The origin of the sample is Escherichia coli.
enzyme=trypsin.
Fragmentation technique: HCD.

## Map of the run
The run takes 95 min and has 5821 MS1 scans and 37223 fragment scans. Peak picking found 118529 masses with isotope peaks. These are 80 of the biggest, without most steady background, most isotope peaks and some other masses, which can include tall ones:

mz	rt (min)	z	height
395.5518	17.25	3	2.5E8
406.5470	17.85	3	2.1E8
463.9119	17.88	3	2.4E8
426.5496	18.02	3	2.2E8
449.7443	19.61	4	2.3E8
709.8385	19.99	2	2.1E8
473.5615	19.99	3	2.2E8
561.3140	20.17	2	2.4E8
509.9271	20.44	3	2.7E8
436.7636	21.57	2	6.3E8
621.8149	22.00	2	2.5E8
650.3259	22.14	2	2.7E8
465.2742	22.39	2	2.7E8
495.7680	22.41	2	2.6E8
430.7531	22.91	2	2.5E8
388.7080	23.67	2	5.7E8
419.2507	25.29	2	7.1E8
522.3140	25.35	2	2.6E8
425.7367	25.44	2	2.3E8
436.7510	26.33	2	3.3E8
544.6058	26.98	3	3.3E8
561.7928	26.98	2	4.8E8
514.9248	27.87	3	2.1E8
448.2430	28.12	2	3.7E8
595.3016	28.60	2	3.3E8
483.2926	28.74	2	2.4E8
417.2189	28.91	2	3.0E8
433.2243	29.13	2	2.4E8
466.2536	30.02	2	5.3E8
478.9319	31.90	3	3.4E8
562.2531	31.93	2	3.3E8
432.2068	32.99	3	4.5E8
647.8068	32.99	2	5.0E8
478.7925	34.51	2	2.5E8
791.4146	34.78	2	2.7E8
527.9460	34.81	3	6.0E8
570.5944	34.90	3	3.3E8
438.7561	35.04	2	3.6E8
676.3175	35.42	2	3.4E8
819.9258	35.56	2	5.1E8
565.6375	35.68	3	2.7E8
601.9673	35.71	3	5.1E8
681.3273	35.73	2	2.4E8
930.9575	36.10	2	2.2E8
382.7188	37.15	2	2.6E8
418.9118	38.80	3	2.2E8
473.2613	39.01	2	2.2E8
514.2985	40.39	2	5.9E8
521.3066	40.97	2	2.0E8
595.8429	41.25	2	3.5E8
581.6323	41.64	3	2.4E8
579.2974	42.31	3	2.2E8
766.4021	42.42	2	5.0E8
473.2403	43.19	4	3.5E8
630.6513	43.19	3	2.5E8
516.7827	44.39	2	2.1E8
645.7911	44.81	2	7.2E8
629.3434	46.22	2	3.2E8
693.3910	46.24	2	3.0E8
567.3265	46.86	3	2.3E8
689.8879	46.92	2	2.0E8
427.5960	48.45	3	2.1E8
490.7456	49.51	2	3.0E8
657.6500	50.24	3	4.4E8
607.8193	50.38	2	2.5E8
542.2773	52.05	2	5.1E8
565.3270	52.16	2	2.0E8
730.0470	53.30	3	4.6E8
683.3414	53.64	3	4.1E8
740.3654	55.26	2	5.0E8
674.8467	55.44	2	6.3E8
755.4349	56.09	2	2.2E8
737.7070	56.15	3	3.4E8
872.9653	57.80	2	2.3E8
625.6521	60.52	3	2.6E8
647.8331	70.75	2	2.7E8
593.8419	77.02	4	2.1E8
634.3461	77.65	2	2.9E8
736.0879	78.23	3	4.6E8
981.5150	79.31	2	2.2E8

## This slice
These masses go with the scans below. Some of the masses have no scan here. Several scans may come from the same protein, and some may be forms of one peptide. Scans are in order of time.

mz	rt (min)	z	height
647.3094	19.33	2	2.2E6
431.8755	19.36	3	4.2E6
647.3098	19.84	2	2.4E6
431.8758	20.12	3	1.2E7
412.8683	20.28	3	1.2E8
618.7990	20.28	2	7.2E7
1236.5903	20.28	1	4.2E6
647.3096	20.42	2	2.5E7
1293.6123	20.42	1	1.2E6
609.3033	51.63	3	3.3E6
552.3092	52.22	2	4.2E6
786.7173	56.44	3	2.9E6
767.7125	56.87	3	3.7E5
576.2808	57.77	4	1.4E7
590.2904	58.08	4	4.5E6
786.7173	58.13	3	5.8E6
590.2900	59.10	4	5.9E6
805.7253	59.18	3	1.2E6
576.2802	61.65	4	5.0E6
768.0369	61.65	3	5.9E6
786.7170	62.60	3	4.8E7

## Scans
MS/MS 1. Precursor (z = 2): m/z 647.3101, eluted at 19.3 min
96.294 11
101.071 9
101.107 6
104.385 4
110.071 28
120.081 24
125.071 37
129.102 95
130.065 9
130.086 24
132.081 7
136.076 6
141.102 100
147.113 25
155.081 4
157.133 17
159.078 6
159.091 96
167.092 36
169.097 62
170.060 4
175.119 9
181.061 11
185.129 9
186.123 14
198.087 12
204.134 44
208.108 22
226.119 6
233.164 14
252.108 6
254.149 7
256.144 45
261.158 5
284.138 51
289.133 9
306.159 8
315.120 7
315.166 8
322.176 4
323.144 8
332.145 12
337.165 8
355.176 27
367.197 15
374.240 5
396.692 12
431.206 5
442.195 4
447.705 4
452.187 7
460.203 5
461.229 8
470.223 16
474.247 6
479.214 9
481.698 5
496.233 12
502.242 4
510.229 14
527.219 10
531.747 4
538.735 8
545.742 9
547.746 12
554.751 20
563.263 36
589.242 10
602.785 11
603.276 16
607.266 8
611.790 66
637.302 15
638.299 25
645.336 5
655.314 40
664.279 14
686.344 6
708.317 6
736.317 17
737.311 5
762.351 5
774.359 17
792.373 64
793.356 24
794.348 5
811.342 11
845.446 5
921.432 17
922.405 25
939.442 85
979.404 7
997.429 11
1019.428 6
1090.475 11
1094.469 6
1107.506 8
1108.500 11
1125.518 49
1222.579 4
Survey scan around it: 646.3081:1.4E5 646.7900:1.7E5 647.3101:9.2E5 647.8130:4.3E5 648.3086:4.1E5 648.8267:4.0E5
Explained peaks: y1 +K (147.113) | y2 +G (204.134) | y5 +H(+57.02)QE (655.314) | y6 +H (792.373) | y6²⁺ (396.692) | y7 +F (939.442) | y7²⁺ (470.223) | y8 +W (1125.518) | y8²⁺ (563.263) | y9 +P (1222.579) | y9²⁺ (611.790) | b2 +AP (169.097) | b3 +W (355.176) | b4 +F (502.242) | b8 (1090.475) | b8²⁺ (545.742) | y1-H2O (129.102) | y1-NH3 (130.086) | y2-H2O (186.123) | y3-H2O (315.166) | y5-H2O (637.302) | y6-H2O (774.359) | y7-H2O (921.432) | y8-H2O (1107.506) | y8-NH3 (1108.500) | y8-NH3²⁺ (554.751) | y9-H2O²⁺ (602.785) | y9-NH3²⁺ (603.276) | b3-H2O (337.165) | a2 (141.102) | a4 (474.247) | p-H2O²⁺ (638.299) | internal-PW-CO (256.144) | internal-PW (284.138) | internal-H(+57.02)Q (323.144) | internal-HH(+57.02) (332.145) | internal-PWF (431.206) | internal-H(+57.02)QE (452.187) | internal-HH(+57.02)Q (460.203) | internal-FHH(+57.02) (479.214) | internal-HH(+57.02)QE (589.242) | immonium Q (101.071) | immonium K (101.107) | immonium H (110.071) | immonium F (120.081) | immonium W (159.091)
Suggested sequence: APWFHH(+57.02)QEGK
How sure: 75%
Next best: none in contention

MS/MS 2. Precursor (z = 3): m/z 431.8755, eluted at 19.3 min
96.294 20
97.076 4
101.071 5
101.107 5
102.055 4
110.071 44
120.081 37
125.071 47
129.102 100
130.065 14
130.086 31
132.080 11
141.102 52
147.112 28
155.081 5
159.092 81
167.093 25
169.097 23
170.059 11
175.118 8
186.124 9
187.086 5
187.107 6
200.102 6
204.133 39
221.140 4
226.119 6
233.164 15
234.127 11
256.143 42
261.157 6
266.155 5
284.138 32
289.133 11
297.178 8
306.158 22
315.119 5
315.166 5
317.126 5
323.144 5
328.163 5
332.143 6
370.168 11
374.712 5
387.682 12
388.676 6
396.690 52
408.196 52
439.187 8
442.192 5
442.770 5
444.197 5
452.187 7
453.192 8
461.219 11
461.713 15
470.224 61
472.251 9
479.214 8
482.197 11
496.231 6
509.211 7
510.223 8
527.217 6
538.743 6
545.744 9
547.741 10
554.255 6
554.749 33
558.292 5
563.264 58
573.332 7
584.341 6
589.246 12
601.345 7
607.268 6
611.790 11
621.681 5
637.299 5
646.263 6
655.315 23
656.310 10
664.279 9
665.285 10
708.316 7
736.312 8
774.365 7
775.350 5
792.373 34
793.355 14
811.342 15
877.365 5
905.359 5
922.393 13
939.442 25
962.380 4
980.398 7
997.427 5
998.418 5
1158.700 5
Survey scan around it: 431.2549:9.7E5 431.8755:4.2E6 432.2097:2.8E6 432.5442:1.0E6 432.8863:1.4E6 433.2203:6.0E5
Explained peaks: y1 +K (147.112) | y2 +G (204.133) | y3²⁺ +E (167.093) | y5 +H(+57.02)Q (655.315) | y5²⁺ (328.163) | y6 +H (792.373) | y6²⁺ (396.690) | y7 +F (939.442) | y7²⁺ (470.224) | y8²⁺ +W (563.264) | y9²⁺ +P (611.790) | y9³⁺ (408.196) | b2 +AP (169.097) | b8²⁺ (545.744) | y1-H2O (129.102) | y1-NH3 (130.086) | y2-H2O (186.124) | y2-NH3 (187.107) | y3-H2O (315.166) | y5-H2O (637.299) | y6-H2O (774.365) | y6-NH3 (775.350) | y6-H2O²⁺ (387.682) | y7-H2O²⁺ (461.219) | y7-NH3²⁺ (461.713) | y8-H2O²⁺ (554.255) | y8-NH3²⁺ (554.749) | a2 (141.102) | internal-PW-CO (256.143) | internal-PW (284.138) | internal-H(+57.02)Q (323.144) | internal-HH(+57.02) (332.143) | internal-H(+57.02)QE (452.187) | internal-FHH(+57.02) (479.214) | internal-H(+57.02)QEG (509.211) | internal-HH(+57.02)QE (589.246) | internal-FHH(+57.02)Q (607.268) | immonium Q (101.071) | immonium K (101.107) | immonium E (102.055) | immonium H (110.071) | immonium F (120.081) | immonium W (159.092)
Suggested sequence: APWFHH(+57.02)QEGK
How sure: 70%
Next best: none in contention

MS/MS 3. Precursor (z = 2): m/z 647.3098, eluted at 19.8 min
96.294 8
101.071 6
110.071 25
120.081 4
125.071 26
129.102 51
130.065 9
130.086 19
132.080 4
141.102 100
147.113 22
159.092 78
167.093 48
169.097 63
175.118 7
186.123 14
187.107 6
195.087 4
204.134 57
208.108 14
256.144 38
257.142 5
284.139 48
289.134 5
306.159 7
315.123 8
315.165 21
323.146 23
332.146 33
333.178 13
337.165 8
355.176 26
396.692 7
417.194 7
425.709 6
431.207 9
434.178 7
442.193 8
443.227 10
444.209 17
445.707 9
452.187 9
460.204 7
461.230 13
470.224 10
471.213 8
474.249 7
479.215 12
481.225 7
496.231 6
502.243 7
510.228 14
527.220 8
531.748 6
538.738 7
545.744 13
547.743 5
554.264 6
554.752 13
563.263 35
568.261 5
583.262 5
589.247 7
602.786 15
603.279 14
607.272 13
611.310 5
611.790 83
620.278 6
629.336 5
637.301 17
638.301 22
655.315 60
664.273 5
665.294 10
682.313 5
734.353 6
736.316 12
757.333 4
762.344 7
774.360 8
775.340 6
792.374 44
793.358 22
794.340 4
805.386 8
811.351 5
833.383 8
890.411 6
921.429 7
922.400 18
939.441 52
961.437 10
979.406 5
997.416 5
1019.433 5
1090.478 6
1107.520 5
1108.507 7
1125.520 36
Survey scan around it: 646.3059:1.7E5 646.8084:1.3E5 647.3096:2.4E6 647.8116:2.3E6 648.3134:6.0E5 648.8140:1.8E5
Explained peaks: y1 +K (147.113) | y2 +G (204.134) | y3 +E (333.178) | y4 +Q (461.230) | y5 +H(+57.02) (655.315) | y6 +H (792.374) | y6²⁺ (396.692) | y7 +F (939.441) | y7²⁺ (470.224) | y8 +W (1125.520) | y8²⁺ (563.263) | y9²⁺ +P (611.790) | b2 +AP (169.097) | b3 +W (355.176) | b4 +F (502.243) | b6 +HH(+57.02) (833.383) | b6²⁺ (417.194) | b7 +Q (961.437) | b7²⁺ (481.225) | b8 +E (1090.478) | b8²⁺ (545.744) | y1-H2O (129.102) | y1-NH3 (130.086) | y2-H2O (186.123) | y2-NH3 (187.107) | y3-H2O (315.165) | y4-H2O (443.227) | y4-NH3 (444.209) | y5-H2O (637.301) | y6-H2O (774.360) | y6-NH3 (775.340) | y7-H2O (921.429) | y8-H2O (1107.520) | y8-H2O²⁺ (554.264) | y8-NH3²⁺ (554.752) | y9-H2O²⁺ (602.786) | y9-NH3²⁺ (603.279) | b3-H2O (337.165) | a2 (141.102) | a4 (474.249) | a6 (805.386) | p-H2O²⁺ (638.301) | internal-PW-CO (256.144) | internal-PW (284.139) | internal-H(+57.02)Q (323.146) | internal-HH(+57.02) (332.146) | internal-PWF (431.207) | internal-H(+57.02)QE-H2O (434.178) | internal-H(+57.02)QE (452.187) | internal-HH(+57.02)Q (460.204) | internal-WFH (471.213) | internal-FHH(+57.02) (479.215) | internal-HH(+57.02)QE (589.247) | internal-FHH(+57.02)Q (607.272) | internal-WFHH(+57.02) (665.294) | internal-PWFHH(+57.02) (762.344) | immonium Q (101.071) | immonium H (110.071) | immonium F (120.081) | immonium W (159.092)
Suggested sequence: APWFHH(+57.02)QEGK
How sure: 75%
Next best: none in contention

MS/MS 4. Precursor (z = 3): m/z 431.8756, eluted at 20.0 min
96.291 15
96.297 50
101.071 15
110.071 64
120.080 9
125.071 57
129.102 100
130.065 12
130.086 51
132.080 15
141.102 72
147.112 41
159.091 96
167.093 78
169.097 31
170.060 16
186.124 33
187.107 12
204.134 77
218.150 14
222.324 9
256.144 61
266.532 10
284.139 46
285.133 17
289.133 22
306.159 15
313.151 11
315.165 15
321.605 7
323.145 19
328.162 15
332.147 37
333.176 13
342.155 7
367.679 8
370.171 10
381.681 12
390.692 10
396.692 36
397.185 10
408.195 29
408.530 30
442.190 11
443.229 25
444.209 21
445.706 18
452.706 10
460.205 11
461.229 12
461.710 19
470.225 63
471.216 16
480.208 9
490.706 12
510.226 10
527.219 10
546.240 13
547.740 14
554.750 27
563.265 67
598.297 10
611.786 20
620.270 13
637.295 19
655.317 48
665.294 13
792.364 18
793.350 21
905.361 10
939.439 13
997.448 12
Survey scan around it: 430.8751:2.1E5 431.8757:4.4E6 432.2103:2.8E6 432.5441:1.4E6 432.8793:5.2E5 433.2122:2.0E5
Explained peaks: y1 +K (147.112) | y2 +G (204.134) | y3 +E (333.176) | y3²⁺ (167.093) | y4 +Q (461.229) | y5 +H(+57.02) (655.317) | y5²⁺ (328.162) | y6 +H (792.364) | y6²⁺ (396.692) | y7 +F (939.439) | y7²⁺ (470.225) | y8²⁺ +W (563.265) | y9²⁺ +P (611.786) | b2 +AP (169.097) | y1-H2O (129.102) | y1-NH3 (130.086) | y2-H2O (186.124) | y2-NH3 (187.107) | y3-H2O (315.165) | y4-H2O (443.229) | y4-NH3 (444.209) | y5-H2O (637.295) | y7-NH3²⁺ (461.710) | y8-NH3²⁺ (554.750) | b6-H2O²⁺ (408.195) | a2 (141.102) | internal-PW-CO (256.144) | internal-PW (284.139) | internal-FH (285.133) | internal-H(+57.02)Q (323.145) | internal-HH(+57.02) (332.147) | internal-HH(+57.02)Q (460.205) | internal-WFH (471.216) | internal-WFHH(+57.02) (665.294) | immonium Q (101.071) | immonium H (110.071) | immonium F (120.080) | immonium W (159.091)
Suggested sequence: APWFHH(+57.02)QEGK
How sure: 75%
Next best: none in contention

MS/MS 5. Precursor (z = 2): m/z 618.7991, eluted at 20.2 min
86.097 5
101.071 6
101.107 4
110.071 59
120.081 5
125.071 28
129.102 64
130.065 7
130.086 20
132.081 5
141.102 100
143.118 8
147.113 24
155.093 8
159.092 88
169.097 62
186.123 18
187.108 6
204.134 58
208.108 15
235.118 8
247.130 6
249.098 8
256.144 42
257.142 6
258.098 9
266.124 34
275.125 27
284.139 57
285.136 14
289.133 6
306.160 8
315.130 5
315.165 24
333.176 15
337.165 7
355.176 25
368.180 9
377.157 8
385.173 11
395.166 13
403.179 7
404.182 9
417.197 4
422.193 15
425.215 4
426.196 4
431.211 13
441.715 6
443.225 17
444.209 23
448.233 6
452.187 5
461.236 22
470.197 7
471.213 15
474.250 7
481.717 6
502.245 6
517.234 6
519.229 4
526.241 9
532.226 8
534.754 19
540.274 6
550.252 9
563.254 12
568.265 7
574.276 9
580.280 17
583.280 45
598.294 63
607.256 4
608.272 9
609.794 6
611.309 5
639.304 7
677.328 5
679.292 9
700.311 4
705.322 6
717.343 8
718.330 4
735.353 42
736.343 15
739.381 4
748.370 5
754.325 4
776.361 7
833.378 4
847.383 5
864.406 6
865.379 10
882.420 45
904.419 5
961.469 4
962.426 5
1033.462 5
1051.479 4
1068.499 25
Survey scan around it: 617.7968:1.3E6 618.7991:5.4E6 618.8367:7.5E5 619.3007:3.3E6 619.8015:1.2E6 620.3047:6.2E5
Explained peaks: y1 +K (147.113) | y2 +G (204.134) | y3 +E (333.176) | y4 +Q (461.236) | y5 +H (598.294) | y6 +H (735.353) | y6²⁺ (368.180) | y7 +F (882.420) | y7²⁺ (441.715) | y8 +W (1068.499) | y8²⁺ (534.754) | y9²⁺ +P (583.280) | b2 +AP (169.097) | b3 +W (355.176) | b4 +F (502.245) | b5 +H (639.304) | b6 +H (776.361) | b7 +Q (904.419) | b8 +E (1033.462) | b8²⁺ (517.234) | y1-H2O (129.102) | y1-NH3 (130.086) | y2-H2O (186.123) | y2-NH3 (187.108) | y3-H2O (315.165) | y4-H2O (443.225) | y4-NH3 (444.209) | y5-H2O (580.280) | y6-H2O (717.343) | y6-NH3 (718.330) | y7-H2O (864.406) | y8-NH3 (1051.479) | y8-NH3²⁺ (526.241) | y9-H2O²⁺ (574.276) | b3-H2O (337.165) | a2 (141.102) | a4 (474.250) | a5 (611.309) | a6 (748.370) | p-H2O²⁺ (609.794) | internal-HH-CO (247.130) | internal-PW-CO (256.144) | internal-HQ (266.124) | internal-HH (275.125) | internal-PW (284.139) | internal-FH (285.136) | internal-QEG (315.130) | internal-HQE-H2O (377.157) | internal-HQE (395.166) | internal-FHH (422.193) | internal-PWF (431.211) | internal-HQEG (452.187) | internal-WFH (471.213) | internal-HHQE (532.226) | internal-FHHQ (550.252) | internal-PWFH (568.265) | internal-WFHH (608.272) | internal-PWFHH (705.322) | internal-PWFHHQ (833.378) | immonium Q (101.071) | immonium K (101.107) | immonium H (110.071) | immonium F (120.081) | immonium W (159.092)
Suggested sequence: APWFHHQEGK
How sure: 99%
Next best: none in contention

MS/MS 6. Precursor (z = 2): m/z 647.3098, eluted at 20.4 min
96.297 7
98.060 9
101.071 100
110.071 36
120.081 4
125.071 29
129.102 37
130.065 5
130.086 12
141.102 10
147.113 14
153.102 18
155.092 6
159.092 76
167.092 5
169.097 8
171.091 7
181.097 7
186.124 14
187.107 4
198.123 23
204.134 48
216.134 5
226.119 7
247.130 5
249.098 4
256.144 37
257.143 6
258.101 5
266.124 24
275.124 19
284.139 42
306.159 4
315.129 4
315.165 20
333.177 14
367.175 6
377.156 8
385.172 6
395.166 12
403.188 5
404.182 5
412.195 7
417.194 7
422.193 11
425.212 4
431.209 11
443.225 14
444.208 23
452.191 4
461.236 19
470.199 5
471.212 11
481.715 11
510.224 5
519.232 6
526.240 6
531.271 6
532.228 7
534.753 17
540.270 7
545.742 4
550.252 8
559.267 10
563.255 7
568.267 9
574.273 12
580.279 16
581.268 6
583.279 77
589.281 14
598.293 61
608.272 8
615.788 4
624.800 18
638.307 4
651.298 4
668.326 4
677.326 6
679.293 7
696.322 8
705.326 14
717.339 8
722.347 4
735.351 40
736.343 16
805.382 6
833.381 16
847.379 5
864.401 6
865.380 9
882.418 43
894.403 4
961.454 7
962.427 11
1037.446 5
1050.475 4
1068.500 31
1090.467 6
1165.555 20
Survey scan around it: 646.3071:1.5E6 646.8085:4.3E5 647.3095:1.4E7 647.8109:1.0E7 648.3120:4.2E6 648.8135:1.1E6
Compared with scan 5, this peptide measures about 57.02 Da heavier. The peaks in common include that scan's y3, y4, y5, y6, y7, y8, y8²⁺ and y9²⁺. Moved by the same mass: scan 5's b2 to 226.119, b3 to 412.195, b4 to 559.267, b5 to 696.322, b6 to 833.381.
Explained peaks: y1 +K (147.113) | y2 +G (204.134) | y3 +E (333.177) | y4 +Q (461.236) | y5 +H (598.293) | y6 +H (735.351) | y7 +F (882.418) | y8 +W (1068.500) | y8²⁺ (534.753) | y9 +P (1165.555) | y9²⁺ (583.279) | b2 +(+57.02)-AP (226.119) | b3 +W (412.195) | b4 +F (559.267) | b5 +H (696.322) | b6 +H (833.381) | b6²⁺ (417.194) | b8²⁺ +QE (545.742) | y1-H2O (129.102) | y1-NH3 (130.086) | y2-H2O (186.124) | y2-NH3 (187.107) | y3-H2O (315.165) | y4-H2O (443.225) | y4-NH3 (444.208) | y5-H2O (580.279) | y5-NH3 (581.268) | y6-H2O (717.339) | y7-H2O (864.401) | y8-NH3²⁺ (526.240) | y9-H2O²⁺ (574.273) | a1 (101.071) | a2 (198.123) | a4 (531.271) | a5 (668.326) | a6 (805.382) | p-H2O²⁺ (638.307) | internal-HH-CO (247.130) | internal-PW-CO (256.144) | internal-HQ (266.124) | internal-HH (275.124) | internal-PW (284.139) | internal-QEG (315.129) | internal-HQE-H2O (377.156) | internal-HQE (395.166) | internal-FHH (422.193) | internal-PWF (431.209) | internal-HQEG (452.191) | internal-WFH (471.212) | internal-HHQE (532.228) | internal-FHHQ (550.252) | internal-PWFH (568.267) | internal-WFHH (608.272) | internal-PWFHH (705.326) | immonium H (110.071) | immonium F (120.081) | immonium W (159.092)
Suggested sequence: (+57.02)-APWFHHQEGK
How sure: 90%
Next best: none in contention

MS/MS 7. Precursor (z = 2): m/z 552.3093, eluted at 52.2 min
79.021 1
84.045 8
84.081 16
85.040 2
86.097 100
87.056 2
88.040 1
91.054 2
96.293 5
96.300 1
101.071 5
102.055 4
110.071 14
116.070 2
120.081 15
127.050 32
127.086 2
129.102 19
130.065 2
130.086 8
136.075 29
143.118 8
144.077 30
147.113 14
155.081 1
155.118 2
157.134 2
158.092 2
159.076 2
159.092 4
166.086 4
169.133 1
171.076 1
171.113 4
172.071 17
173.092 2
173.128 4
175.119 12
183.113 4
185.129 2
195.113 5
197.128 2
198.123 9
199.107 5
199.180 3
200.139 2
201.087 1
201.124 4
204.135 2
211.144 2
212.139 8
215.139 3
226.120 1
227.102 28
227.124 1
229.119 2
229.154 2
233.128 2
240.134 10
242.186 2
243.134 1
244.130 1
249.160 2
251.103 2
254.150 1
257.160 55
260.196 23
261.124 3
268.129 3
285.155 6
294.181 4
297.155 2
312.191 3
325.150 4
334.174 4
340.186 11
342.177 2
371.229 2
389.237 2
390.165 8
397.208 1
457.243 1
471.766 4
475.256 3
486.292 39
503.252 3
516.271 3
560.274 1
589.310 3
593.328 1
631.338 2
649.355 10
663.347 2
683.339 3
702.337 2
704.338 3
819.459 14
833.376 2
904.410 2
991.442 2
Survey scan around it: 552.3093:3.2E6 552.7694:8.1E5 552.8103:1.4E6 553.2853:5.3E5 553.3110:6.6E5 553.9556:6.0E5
Explained peaks: y1 +K (147.113) | y2 +I (260.196) | y3 +E (389.237) | y4 +P (486.292) | y5 +Y (649.355) | y7 +GI (819.459) | b1 +(+57.02)-N (172.071) | b2 +I (285.155) | b3 +G (342.177) | y1-H2O (129.102) | y1-NH3 (130.086) | y2-H2O (242.186) | y3-H2O (371.229) | y5-H2O (631.338) | b2-NH3 (268.129) | b3-NH3 (325.150) | a1 (144.077) | a2 (257.160) | internal-IG-CO (143.118) | internal-IG (171.113) | internal-PE-CO (199.107) | internal-EI-CO (215.139) | internal-PE (227.102) | internal-YP-CO (233.128) | internal-EI (243.134) | internal-YP (261.124) | internal-GIY (334.174) | internal-PEI (340.186) | internal-YPE (390.165) | internal-IYPE (503.252) | immonium E-H2O (84.045) | immonium K-NH3 (84.081) | immonium L/I (86.097) | immonium N (87.056) | immonium E (102.055) | immonium Y (136.075)
Suggested sequence: (+57.02)-NIGIYPEIK
How sure: 90%
Next best: none in contention

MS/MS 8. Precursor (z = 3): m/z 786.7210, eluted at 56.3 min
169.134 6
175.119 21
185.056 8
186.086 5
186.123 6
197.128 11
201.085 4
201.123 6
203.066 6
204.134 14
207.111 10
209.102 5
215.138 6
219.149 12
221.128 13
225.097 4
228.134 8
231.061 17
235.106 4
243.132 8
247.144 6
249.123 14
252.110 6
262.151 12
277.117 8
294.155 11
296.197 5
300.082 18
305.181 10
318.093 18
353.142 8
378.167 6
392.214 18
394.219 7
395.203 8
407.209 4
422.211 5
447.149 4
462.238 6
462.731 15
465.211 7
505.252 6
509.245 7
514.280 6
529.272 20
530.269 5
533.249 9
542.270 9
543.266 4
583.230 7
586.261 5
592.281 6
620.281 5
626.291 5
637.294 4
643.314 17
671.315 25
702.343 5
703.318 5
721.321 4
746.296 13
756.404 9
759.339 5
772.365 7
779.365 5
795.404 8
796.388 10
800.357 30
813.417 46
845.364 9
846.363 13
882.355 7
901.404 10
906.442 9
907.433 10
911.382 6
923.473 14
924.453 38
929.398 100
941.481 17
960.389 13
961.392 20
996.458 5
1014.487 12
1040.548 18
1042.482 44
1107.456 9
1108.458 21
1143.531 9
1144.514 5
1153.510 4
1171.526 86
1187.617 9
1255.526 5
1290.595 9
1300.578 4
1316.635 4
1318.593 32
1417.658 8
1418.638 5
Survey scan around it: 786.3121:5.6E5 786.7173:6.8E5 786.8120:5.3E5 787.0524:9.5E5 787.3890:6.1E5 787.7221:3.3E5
Explained peaks: y2 +GK (204.134) | y3 +T (305.181) | y4 +S (392.214) | y5 +H (529.272) | y6 +N (643.314) | y7 +L (756.404) | y8 +G (813.417) | y8²⁺ (407.209) | y9 +Q (941.481) | y10 +V (1040.548) | y11 +F (1187.617) | b2 +VH(+57.02) (294.155) | b3 +T (395.203) | b4 +F (542.270) | b5 +E (671.315) | b6 +E (800.357) | b7 +E (929.398) | b8 +I (1042.482) | b9 +E (1171.526) | b9²⁺ (586.261) | b10 +F (1318.593) | b11 +V (1417.658) | y2-H2O (186.123) | y6-NH3 (626.291) | y8-H2O (795.404) | y8-NH3 (796.388) | y9-H2O (923.473) | y9-NH3 (924.453) | y9-H2O²⁺ (462.238) | y9-NH3²⁺ (462.731) | b7-H2O (911.382) | b9-H2O (1153.510) | b10-H2O (1300.578) | b15-H2O²⁺ (906.442) | a4 (514.280) | a6 (772.365) | a7 (901.404) | a8 (1014.487) | a9 (1143.531) | a10 (1290.595) | internal-QG (186.086) | internal-EI-CO (215.138) | internal-FV-CO (219.149) | internal-TF-CO (221.128) | internal-HS (225.097) | internal-VQ (228.134) | internal-EI (243.132) | internal-FV (247.144) | internal-TF (249.123) | internal-NH (252.110) | internal-FE (277.117) | internal-TFE (378.167) | internal-GLNH (422.211)
Suggested sequence: VH(+57.02)TFEEEIEFVQGLNHSTGK
How sure: 35%
Next best: (+57.02)-VHTFEEEIEFVQGLNHSTGK (35%)

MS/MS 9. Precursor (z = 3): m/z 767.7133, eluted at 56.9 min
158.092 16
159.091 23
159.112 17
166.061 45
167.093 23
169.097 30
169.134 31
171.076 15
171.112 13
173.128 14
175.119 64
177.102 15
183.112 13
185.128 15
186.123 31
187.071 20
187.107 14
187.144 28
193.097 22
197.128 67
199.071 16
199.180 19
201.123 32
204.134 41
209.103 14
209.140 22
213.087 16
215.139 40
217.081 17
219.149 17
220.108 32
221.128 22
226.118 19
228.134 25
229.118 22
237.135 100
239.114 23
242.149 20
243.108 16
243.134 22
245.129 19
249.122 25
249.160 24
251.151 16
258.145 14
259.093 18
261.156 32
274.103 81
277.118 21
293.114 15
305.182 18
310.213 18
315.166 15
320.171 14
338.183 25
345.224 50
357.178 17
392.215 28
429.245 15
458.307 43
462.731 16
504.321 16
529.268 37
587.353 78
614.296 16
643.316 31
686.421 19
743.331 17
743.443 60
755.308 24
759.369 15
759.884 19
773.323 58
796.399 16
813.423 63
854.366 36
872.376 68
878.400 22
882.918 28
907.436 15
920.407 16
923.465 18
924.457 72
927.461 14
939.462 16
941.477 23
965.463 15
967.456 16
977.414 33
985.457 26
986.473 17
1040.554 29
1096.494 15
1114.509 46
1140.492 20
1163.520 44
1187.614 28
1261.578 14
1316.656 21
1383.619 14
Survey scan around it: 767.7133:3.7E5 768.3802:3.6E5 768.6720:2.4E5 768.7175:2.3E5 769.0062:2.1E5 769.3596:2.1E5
Explained peaks: y2 +GK (204.134) | y3 +T (305.182) | y4 +S (392.215) | y5 +H (529.268) | y6 +N (643.316) | y8 +GL (813.423) | y9 +Q (941.477) | y10 +V (1040.554) | y11 +F (1187.614) | y12 +E (1316.656) | b2 +VH (237.135) | b3 +T (338.183) | b4²⁺ +F (243.134) | b5 +E (614.296) | b6 +E (743.331) | b7 +E (872.376) | b8 +I (985.457) | b9 +E (1114.509) | b10 +F (1261.578) | y2-H2O (186.123) | y2-NH3 (187.107) | y8-NH3 (796.399) | y9-H2O (923.465) | y9-NH3 (924.457) | y9-NH3²⁺ (462.731) | b3-H2O (320.171) | b7-H2O (854.366) | b8-H2O (967.456) | b9-H2O (1096.494) | b15-NH3²⁺ (878.400) | a2 (209.140)
Suggested sequence: VHTFEEEIEFVQGLNHSTGK
How sure: 99%
Next best: none in contention

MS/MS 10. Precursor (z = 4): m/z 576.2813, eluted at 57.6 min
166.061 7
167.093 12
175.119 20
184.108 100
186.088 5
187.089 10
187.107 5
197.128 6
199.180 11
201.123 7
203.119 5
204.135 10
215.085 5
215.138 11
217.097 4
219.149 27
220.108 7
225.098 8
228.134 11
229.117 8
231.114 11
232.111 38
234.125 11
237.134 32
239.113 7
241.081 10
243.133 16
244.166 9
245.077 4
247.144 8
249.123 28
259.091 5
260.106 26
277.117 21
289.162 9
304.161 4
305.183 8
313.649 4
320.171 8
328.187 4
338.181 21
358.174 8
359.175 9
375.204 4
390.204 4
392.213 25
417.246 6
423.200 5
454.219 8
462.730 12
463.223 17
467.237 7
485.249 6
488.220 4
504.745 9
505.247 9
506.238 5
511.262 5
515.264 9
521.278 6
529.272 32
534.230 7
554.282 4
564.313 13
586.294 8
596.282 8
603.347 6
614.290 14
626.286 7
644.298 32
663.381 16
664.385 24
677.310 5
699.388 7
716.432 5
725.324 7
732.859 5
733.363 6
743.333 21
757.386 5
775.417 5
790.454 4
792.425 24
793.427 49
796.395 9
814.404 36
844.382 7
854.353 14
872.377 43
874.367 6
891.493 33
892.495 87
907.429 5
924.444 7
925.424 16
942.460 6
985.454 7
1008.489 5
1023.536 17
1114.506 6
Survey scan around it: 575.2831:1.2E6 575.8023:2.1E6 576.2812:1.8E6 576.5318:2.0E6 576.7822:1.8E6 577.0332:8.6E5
Relative to scan 9, the neutral mass is about 0.98 Da heavier. Recurring here: that scan's b6, b7, b8, b9, y2, y3, y4 and y5. Moved by the same mass: that scan's y6 to 644.298, y8 to 814.404, y9 to 942.460.
Explained peaks: y2 +GK (204.135) | y3 +T (305.183) | y4 +S (392.213) | y5 +H (529.272) | y6 +N(+0.98) (644.298) | y7 +L (757.386) | y8 +G (814.404) | y9 +Q (942.460) | b2 +VH (237.134) | b3 +T (338.181) | b4 +F (485.249) | b4²⁺ (243.133) | b5 +E (614.290) | b6 +E (743.333) | b7 +E (872.377) | b8 +I (985.454) | b9 +E (1114.506) | y2-NH3 (187.107) | y5-H2O (511.262) | y6-H2O (626.286) | y6-H2O²⁺ (313.649) | y8-H2O (796.395) | y9-H2O (924.444) | y9-NH3 (925.424) | y9-H2O²⁺ (462.730) | y9-NH3²⁺ (463.223) | y11-NH3²⁺ (586.294) | b3-H2O (320.171) | b4-H2O (467.237) | b4-H2O²⁺ (234.125) | b5-H2O (596.282) | b6-H2O (725.324) | a7 (844.382) | internal-FVQ (375.204) | internal-IEF (390.204) | internal-GLN(+0.98)H (423.200)
Suggested sequence: VHTFEEEIEFVQGLN(+0.98)HSTGK
How sure: 99%
Next best: none in contention

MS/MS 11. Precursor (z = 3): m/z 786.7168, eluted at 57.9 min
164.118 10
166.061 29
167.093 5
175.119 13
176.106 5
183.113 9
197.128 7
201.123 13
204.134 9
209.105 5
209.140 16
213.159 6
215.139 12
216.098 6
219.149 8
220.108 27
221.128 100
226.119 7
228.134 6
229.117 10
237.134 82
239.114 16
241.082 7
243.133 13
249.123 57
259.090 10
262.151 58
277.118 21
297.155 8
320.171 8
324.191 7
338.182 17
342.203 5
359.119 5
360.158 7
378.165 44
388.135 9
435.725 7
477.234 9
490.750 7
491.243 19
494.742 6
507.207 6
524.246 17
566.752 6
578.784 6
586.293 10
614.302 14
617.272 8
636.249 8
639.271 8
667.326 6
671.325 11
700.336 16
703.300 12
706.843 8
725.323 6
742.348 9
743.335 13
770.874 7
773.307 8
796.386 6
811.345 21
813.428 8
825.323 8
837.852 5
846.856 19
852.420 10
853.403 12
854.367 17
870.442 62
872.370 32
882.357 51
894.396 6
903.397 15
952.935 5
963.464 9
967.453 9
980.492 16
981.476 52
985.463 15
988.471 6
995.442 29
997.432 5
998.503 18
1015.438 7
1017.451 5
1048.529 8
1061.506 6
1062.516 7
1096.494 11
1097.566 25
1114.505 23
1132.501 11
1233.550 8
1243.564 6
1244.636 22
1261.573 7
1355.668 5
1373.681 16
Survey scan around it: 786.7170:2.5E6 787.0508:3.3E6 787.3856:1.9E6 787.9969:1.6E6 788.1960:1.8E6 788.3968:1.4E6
Against scan 9, this peptide measures about 57.01 Da heavier. The peaks in common include that scan's b2, b3, b6, b7, b8, b9, b10 and y2. Moved by the same mass: that scan's y5 to 586.293, y6 to 700.336, y8 to 870.442, y9 to 998.503, y10 to 1097.566.
Explained peaks: y2 +GK (204.134) | y5 +H(+57.02)ST (586.293) | y6 +N (700.336) | y7 +L (813.428) | y8 +G (870.442) | y8²⁺ (435.725) | y9 +Q (998.503) | y10 +V (1097.566) | y11 +F (1244.636) | y12 +E (1373.681) | y18²⁺ (1061.506) | b2 +VH (237.134) | b3 +T (338.182) | b6 +FEE (743.335) | b7 +E (872.370) | b8 +I (985.463) | b9 +E (1114.505) | b10 +F (1261.573) | y9-H2O (980.492) | y9-NH3 (981.476) | y9-H2O²⁺ (490.750) | y9-NH3²⁺ (491.243) | y12-H2O (1355.668) | b3-H2O (320.171) | b6-H2O (725.323) | b7-H2O (854.367) | b8-H2O (967.453) | b9-H2O (1096.494) | b10-H2O (1243.564) | a2 (209.140) | internal-EI-CO (215.139) | internal-TF-CO (221.128) | internal-VQ (228.134) | internal-HT (239.114) | internal-EE-H2O (241.082) | internal-EI (243.133) | internal-TF (249.123) | internal-EE (259.090) | internal-FE (277.118) | internal-TFE-H2O (360.158) | internal-TFE (378.165) | internal-EEE (388.135) | internal-TFEE (507.207)
Suggested sequence: VHTFEEEIEFVQGLNH(+57.02)STGK
How sure: 70%
Next best: none in contention

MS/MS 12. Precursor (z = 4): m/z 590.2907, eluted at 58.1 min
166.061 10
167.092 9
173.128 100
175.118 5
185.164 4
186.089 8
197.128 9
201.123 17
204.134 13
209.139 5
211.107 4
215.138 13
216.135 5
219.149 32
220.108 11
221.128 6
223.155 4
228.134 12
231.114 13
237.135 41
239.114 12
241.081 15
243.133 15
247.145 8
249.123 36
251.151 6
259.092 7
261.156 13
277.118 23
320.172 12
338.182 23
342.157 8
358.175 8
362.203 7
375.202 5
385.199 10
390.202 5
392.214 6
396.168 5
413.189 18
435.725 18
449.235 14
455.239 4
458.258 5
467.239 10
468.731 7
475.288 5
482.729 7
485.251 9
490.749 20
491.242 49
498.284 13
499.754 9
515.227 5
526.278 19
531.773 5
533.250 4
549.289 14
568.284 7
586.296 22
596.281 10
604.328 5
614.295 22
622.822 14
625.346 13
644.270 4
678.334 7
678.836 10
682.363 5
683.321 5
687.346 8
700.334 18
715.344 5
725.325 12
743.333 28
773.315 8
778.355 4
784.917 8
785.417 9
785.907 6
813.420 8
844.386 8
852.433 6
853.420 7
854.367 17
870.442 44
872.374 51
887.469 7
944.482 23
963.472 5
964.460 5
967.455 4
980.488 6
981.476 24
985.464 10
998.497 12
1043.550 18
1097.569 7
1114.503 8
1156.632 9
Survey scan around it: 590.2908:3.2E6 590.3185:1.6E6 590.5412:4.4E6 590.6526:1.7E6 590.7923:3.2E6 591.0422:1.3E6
Explained peaks: none
Suggested sequence: no confident match

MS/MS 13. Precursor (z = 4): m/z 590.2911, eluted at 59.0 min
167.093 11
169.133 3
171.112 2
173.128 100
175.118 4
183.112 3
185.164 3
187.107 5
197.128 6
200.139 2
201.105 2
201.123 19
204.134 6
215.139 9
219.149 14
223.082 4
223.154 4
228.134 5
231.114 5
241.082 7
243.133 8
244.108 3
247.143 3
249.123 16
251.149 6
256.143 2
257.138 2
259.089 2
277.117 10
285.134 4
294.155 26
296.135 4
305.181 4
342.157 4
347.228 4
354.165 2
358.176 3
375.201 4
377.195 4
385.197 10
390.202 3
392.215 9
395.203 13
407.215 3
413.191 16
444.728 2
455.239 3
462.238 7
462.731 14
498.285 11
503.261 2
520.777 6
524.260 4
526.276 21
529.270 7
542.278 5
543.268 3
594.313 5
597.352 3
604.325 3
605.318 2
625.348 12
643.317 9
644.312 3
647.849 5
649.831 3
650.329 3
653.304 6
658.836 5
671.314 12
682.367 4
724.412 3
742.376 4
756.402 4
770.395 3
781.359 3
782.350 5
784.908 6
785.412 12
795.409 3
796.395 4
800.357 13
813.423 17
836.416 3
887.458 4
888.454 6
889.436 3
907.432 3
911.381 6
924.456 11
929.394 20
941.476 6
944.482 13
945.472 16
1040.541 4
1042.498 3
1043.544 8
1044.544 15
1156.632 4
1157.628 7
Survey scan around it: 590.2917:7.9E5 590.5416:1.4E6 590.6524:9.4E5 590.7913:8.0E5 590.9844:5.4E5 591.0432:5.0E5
Against scan 9, the neutral mass is about 57.02 Da heavier. The peaks in common include scan 9's y2, y3, y4, y5, y6, y8, y9 and y10. Moved by the same mass: that scan's b2 to 294.155, b3 to 395.203, b5 to 671.314, b6 to 800.357, b7 to 929.394.
Explained peaks: y2 +GK (204.134) | y3 +T (305.181) | y4 +S (392.215) | y5 +H (529.270) | y6 +N (643.317) | y7 +L (756.402) | y8 +G (813.423) | y8²⁺ (407.215) | y9 +Q (941.476) | y10 +V (1040.541) | y10²⁺ (520.777) | y11²⁺ +F (594.313) | y12²⁺ +E (658.836) | b2 +(+57.02)-VH (294.155) | b3 +T (395.203) | b4 +F (542.278) | b5 +E (671.314) | b6 +E (800.357) | b7 +E (929.394) | b8 +I (1042.498) | y2-NH3 (187.107) | y8-H2O (795.409) | y8-NH3 (796.395) | y9-NH3 (924.456) | y9-H2O²⁺ (462.238) | y9-NH3²⁺ (462.731) | y12-H2O²⁺ (649.831) | y12-NH3²⁺ (650.329) | b3-H2O (377.195) | b4-H2O (524.260) | b5-H2O (653.304) | b6-H2O (782.350) | b7-H2O (911.381) | internal-FVQ (375.201) | internal-IEF (390.202)
Suggested sequence: (+57.02)-VHTFEEEIEFVQGLNHSTGK
How sure: 70%
Next best: VH(+57.02)TFEEEIEFVQGLNHSTGK (5%)

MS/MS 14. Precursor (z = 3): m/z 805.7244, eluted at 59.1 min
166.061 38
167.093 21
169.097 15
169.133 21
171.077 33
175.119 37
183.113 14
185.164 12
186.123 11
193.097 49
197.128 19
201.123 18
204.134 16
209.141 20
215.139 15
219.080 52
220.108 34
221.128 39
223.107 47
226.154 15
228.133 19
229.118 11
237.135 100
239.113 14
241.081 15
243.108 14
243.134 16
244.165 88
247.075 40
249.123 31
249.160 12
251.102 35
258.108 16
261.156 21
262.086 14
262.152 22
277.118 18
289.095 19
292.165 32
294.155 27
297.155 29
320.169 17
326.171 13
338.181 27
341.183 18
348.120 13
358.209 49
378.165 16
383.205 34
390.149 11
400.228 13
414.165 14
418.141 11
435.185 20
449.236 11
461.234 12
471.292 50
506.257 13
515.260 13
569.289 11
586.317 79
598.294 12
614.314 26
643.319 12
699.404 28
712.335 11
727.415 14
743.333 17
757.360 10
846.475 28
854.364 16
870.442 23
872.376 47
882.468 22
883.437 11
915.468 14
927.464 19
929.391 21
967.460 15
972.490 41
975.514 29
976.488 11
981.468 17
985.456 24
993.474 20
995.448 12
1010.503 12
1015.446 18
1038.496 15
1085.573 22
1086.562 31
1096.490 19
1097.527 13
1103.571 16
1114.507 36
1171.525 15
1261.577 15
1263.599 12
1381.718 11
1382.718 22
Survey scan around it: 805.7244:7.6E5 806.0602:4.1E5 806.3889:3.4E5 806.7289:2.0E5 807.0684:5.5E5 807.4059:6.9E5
Against scan 9, this peptide measures about 114.03 Da heavier. Recurring here: that scan's b2, b3, b6, b7, b8, b9 and b10. Shifted by that mass: scan 9's y4 to 506.257 (y5 here), y6 to 757.360 (y7 here), y8 to 927.464 (y9 here).
Explained peaks: y2 +KN (261.156) | y5 +STG (506.257) | y6 +H (643.319) | y7 +N (757.360) | y8 +L (870.442) | y9 +G (927.464) | b2 +VH (237.135) | b3 +T (338.181) | b6 +FEE (743.333) | b7 +E (872.376) | b8 +I (985.456) | b9 +E (1114.507) | b10 +F (1261.577) | y10-NH3 (1038.496) | y11-NH3²⁺ (569.289) | b3-H2O (320.169) | b7-H2O (854.364) | b8-H2O (967.460) | b9-H2O (1096.490) | a2 (209.141) | internal-TFE (378.165)
Suggested sequence: VHTFEEEIEFVQGLNHSTGKN
How sure: 99%
Next best: none in contention

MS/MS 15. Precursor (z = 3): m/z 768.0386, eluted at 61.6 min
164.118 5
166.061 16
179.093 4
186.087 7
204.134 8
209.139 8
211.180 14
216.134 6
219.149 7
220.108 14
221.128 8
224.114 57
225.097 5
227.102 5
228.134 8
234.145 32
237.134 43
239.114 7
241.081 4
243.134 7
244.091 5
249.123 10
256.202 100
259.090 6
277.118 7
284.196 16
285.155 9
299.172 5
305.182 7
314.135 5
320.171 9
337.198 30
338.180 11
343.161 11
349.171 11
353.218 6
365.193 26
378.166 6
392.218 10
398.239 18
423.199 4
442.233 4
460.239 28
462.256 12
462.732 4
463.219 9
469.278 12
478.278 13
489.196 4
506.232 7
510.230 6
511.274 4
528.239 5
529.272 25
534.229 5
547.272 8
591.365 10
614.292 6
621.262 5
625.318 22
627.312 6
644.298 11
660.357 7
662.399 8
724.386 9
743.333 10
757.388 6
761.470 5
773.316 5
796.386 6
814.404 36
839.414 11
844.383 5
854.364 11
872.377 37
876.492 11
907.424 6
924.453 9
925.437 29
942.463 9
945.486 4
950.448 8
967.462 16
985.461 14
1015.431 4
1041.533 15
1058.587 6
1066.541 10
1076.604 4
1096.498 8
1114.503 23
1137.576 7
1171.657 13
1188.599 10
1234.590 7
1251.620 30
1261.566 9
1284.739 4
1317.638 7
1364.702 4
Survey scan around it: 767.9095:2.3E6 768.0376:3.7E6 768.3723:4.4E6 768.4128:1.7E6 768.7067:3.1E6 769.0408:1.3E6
Same neutral mass as scan 10, in a different charge state, but 4 min later. The peaks in common include that scan's b9, y2, y3, y5, y6, y7, y8 and y9.
Explained peaks: y2 +GK (204.134) | y3 +T (305.182) | y5 +HS (529.272) | y6 +N(+0.98) (644.298) | y7 +L (757.388) | y8 +G (814.404) | y9 +Q (942.463) | y10 +V (1041.533) | y11 +F (1188.599) | y12 +E (1317.638) | b2 +VH (237.134) | b3 +T (338.180) | b5 +FE (614.292) | b6 +E (743.333) | b7 +E (872.377) | b8 +I (985.461) | b9 +E (1114.503) | b10 +F (1261.566) | y8-H2O (796.386) | y9-H2O (924.453) | y9-NH3 (925.437) | y9-H2O²⁺ (462.732) | y9-NH3²⁺ (463.219) | b3-H2O (320.171) | b7-H2O (854.364) | b9-H2O (1096.498) | a2 (209.139) | a7 (844.383) | internal-VQG (285.155) | internal-QGL (299.172) | internal-TFE (378.166) | internal-VQGL (398.239) | internal-GLN(+0.98)H (423.199)
Suggested sequence: VHTFEEEIEFVQGLN(+0.98)HSTGK
How sure: 99%
Next best: none in contention

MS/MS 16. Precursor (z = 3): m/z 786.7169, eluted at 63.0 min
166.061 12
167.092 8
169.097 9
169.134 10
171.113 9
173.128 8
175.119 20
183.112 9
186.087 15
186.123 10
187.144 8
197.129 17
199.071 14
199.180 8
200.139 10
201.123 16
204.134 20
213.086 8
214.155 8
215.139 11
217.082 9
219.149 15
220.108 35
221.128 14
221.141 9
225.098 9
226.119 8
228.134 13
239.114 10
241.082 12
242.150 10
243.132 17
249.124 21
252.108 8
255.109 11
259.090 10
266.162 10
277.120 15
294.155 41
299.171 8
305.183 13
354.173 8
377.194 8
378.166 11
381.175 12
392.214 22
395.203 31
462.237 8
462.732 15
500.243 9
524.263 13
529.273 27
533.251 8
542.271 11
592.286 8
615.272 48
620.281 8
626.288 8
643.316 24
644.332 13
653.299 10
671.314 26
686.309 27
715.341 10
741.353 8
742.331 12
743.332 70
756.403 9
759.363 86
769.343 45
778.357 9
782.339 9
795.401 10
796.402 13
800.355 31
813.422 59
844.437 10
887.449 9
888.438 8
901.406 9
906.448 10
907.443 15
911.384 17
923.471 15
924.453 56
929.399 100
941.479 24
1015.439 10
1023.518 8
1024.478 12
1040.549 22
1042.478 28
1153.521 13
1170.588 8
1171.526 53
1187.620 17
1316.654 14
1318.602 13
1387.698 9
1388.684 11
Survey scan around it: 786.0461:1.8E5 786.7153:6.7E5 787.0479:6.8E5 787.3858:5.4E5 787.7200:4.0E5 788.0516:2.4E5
Against scan 9, this peptide measures about 57.01 Da heavier. The peaks in common include that scan's y4, y5, y6, y8, y9, y10, y11 and y12. Shifted by that mass: scan 9's b3 to 395.203, b5 to 671.314, b6 to 800.355, b7 to 929.399, b8 to 1042.478.
Explained peaks: y2 +GK (204.134) | y3 +T (305.183) | y4 +S (392.214) | y5 +H (529.273) | y6 +N (643.316) | y7 +L (756.403) | y8 +G (813.422) | y9 +Q (941.479) | y10 +V (1040.549) | y11 +F (1187.620) | y12 +E (1316.654) | b2 +(+57.02)-VH (294.155) | b3 +T (395.203) | b4 +F (542.271) | b5 +E (671.314) | b6 +E (800.355) | b7 +E (929.399) | b8 +I (1042.478) | b9 +E (1171.526) | b10 +F (1318.602) | y2-H2O (186.123) | y6-NH3 (626.288) | y8-NH3 (796.402) | y9-H2O (923.471) | y9-NH3 (924.453) | y9-H2O²⁺ (462.237) | y9-NH3²⁺ (462.732) | y10-NH3 (1023.518) | y11-NH3 (1170.588) | b3-H2O (377.194) | b4-H2O (524.263) | b5-H2O (653.299) | b6-H2O (782.339) | b7-H2O (911.384) | b8-H2O (1024.478) | b9-H2O (1153.521) | a2 (266.162) | a7 (901.406) | internal-GL (171.113) | internal-QG (186.087) | internal-VQ-CO (200.139) | internal-EI-CO (215.139) | internal-TF-CO (221.128) | internal-HS (225.098) | internal-VQ (228.134) | internal-HT (239.114) | internal-EE-H2O (241.082) | internal-EI (243.132) | internal-TF (249.124) | internal-NH (252.108) | internal-EE (259.090) | internal-FE (277.120) | internal-QGL (299.171) | internal-TFE (378.166)
Suggested sequence: (+57.02)-VHTFEEEIEFVQGLNHSTGK
How sure: 60%
Next best: VH(+57.02)TFEEEIEFVQGLNHSTGK (15%)

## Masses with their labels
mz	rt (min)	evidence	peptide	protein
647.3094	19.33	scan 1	APWFHH(+57.02)QEGK (uncertain)	glpQ, if the peptide is right
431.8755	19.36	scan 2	APWFHH(+57.02)QEGK (uncertain)	glpQ, if the peptide is right
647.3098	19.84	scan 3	APWFHH(+57.02)QEGK (uncertain)	glpQ, if the peptide is right
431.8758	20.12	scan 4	APWFHH(+57.02)QEGK (uncertain)	glpQ, if the peptide is right
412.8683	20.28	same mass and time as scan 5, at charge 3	APWFHHQEGK	glpQ
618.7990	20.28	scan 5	APWFHHQEGK	glpQ
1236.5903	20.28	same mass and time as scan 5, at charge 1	APWFHHQEGK	glpQ
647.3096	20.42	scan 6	(+57.02)-APWFHHQEGK	glpQ
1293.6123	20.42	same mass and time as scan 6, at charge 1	(+57.02)-APWFHHQEGK	glpQ
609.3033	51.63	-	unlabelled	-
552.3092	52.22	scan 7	(+57.02)-NIGIYPEIK	glpQ
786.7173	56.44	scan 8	VH(+57.02)TFEEEIEFVQGLNHSTGK (only a guess)	glpQ, if the peptide is right
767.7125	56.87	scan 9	VHTFEEEIEFVQGLNHSTGK	glpQ
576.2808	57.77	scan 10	VHTFEEEIEFVQGLN(+0.98)HSTGK	glpQ
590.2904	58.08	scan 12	unlabelled	-
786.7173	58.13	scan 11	VHTFEEEIEFVQGLNH(+57.02)STGK (uncertain)	glpQ, if the peptide is right
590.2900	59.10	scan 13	(+57.02)-VHTFEEEIEFVQGLNHSTGK (uncertain)	glpQ, if the peptide is right
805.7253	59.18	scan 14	VHTFEEEIEFVQGLNHSTGKN	glpQ
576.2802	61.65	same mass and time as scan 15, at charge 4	VHTFEEEIEFVQGLN(+0.98)HSTGK	glpQ
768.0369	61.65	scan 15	VHTFEEEIEFVQGLN(+0.98)HSTGK	glpQ
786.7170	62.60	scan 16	(+57.02)-VHTFEEEIEFVQGLNHSTGK (uncertain)	glpQ, if the peptide is right

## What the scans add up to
- Scans 5, 6, 7, 9, 10, 14 and 15: 4 peptides of Glycerophosphodiester phosphodiesterase, periplasmic (glpQ, P09394). These scans cover residues 145-183 of its 358 residues. Scans 1, 2, 3, 4, 8, 11, 13 and 16 may belong here too.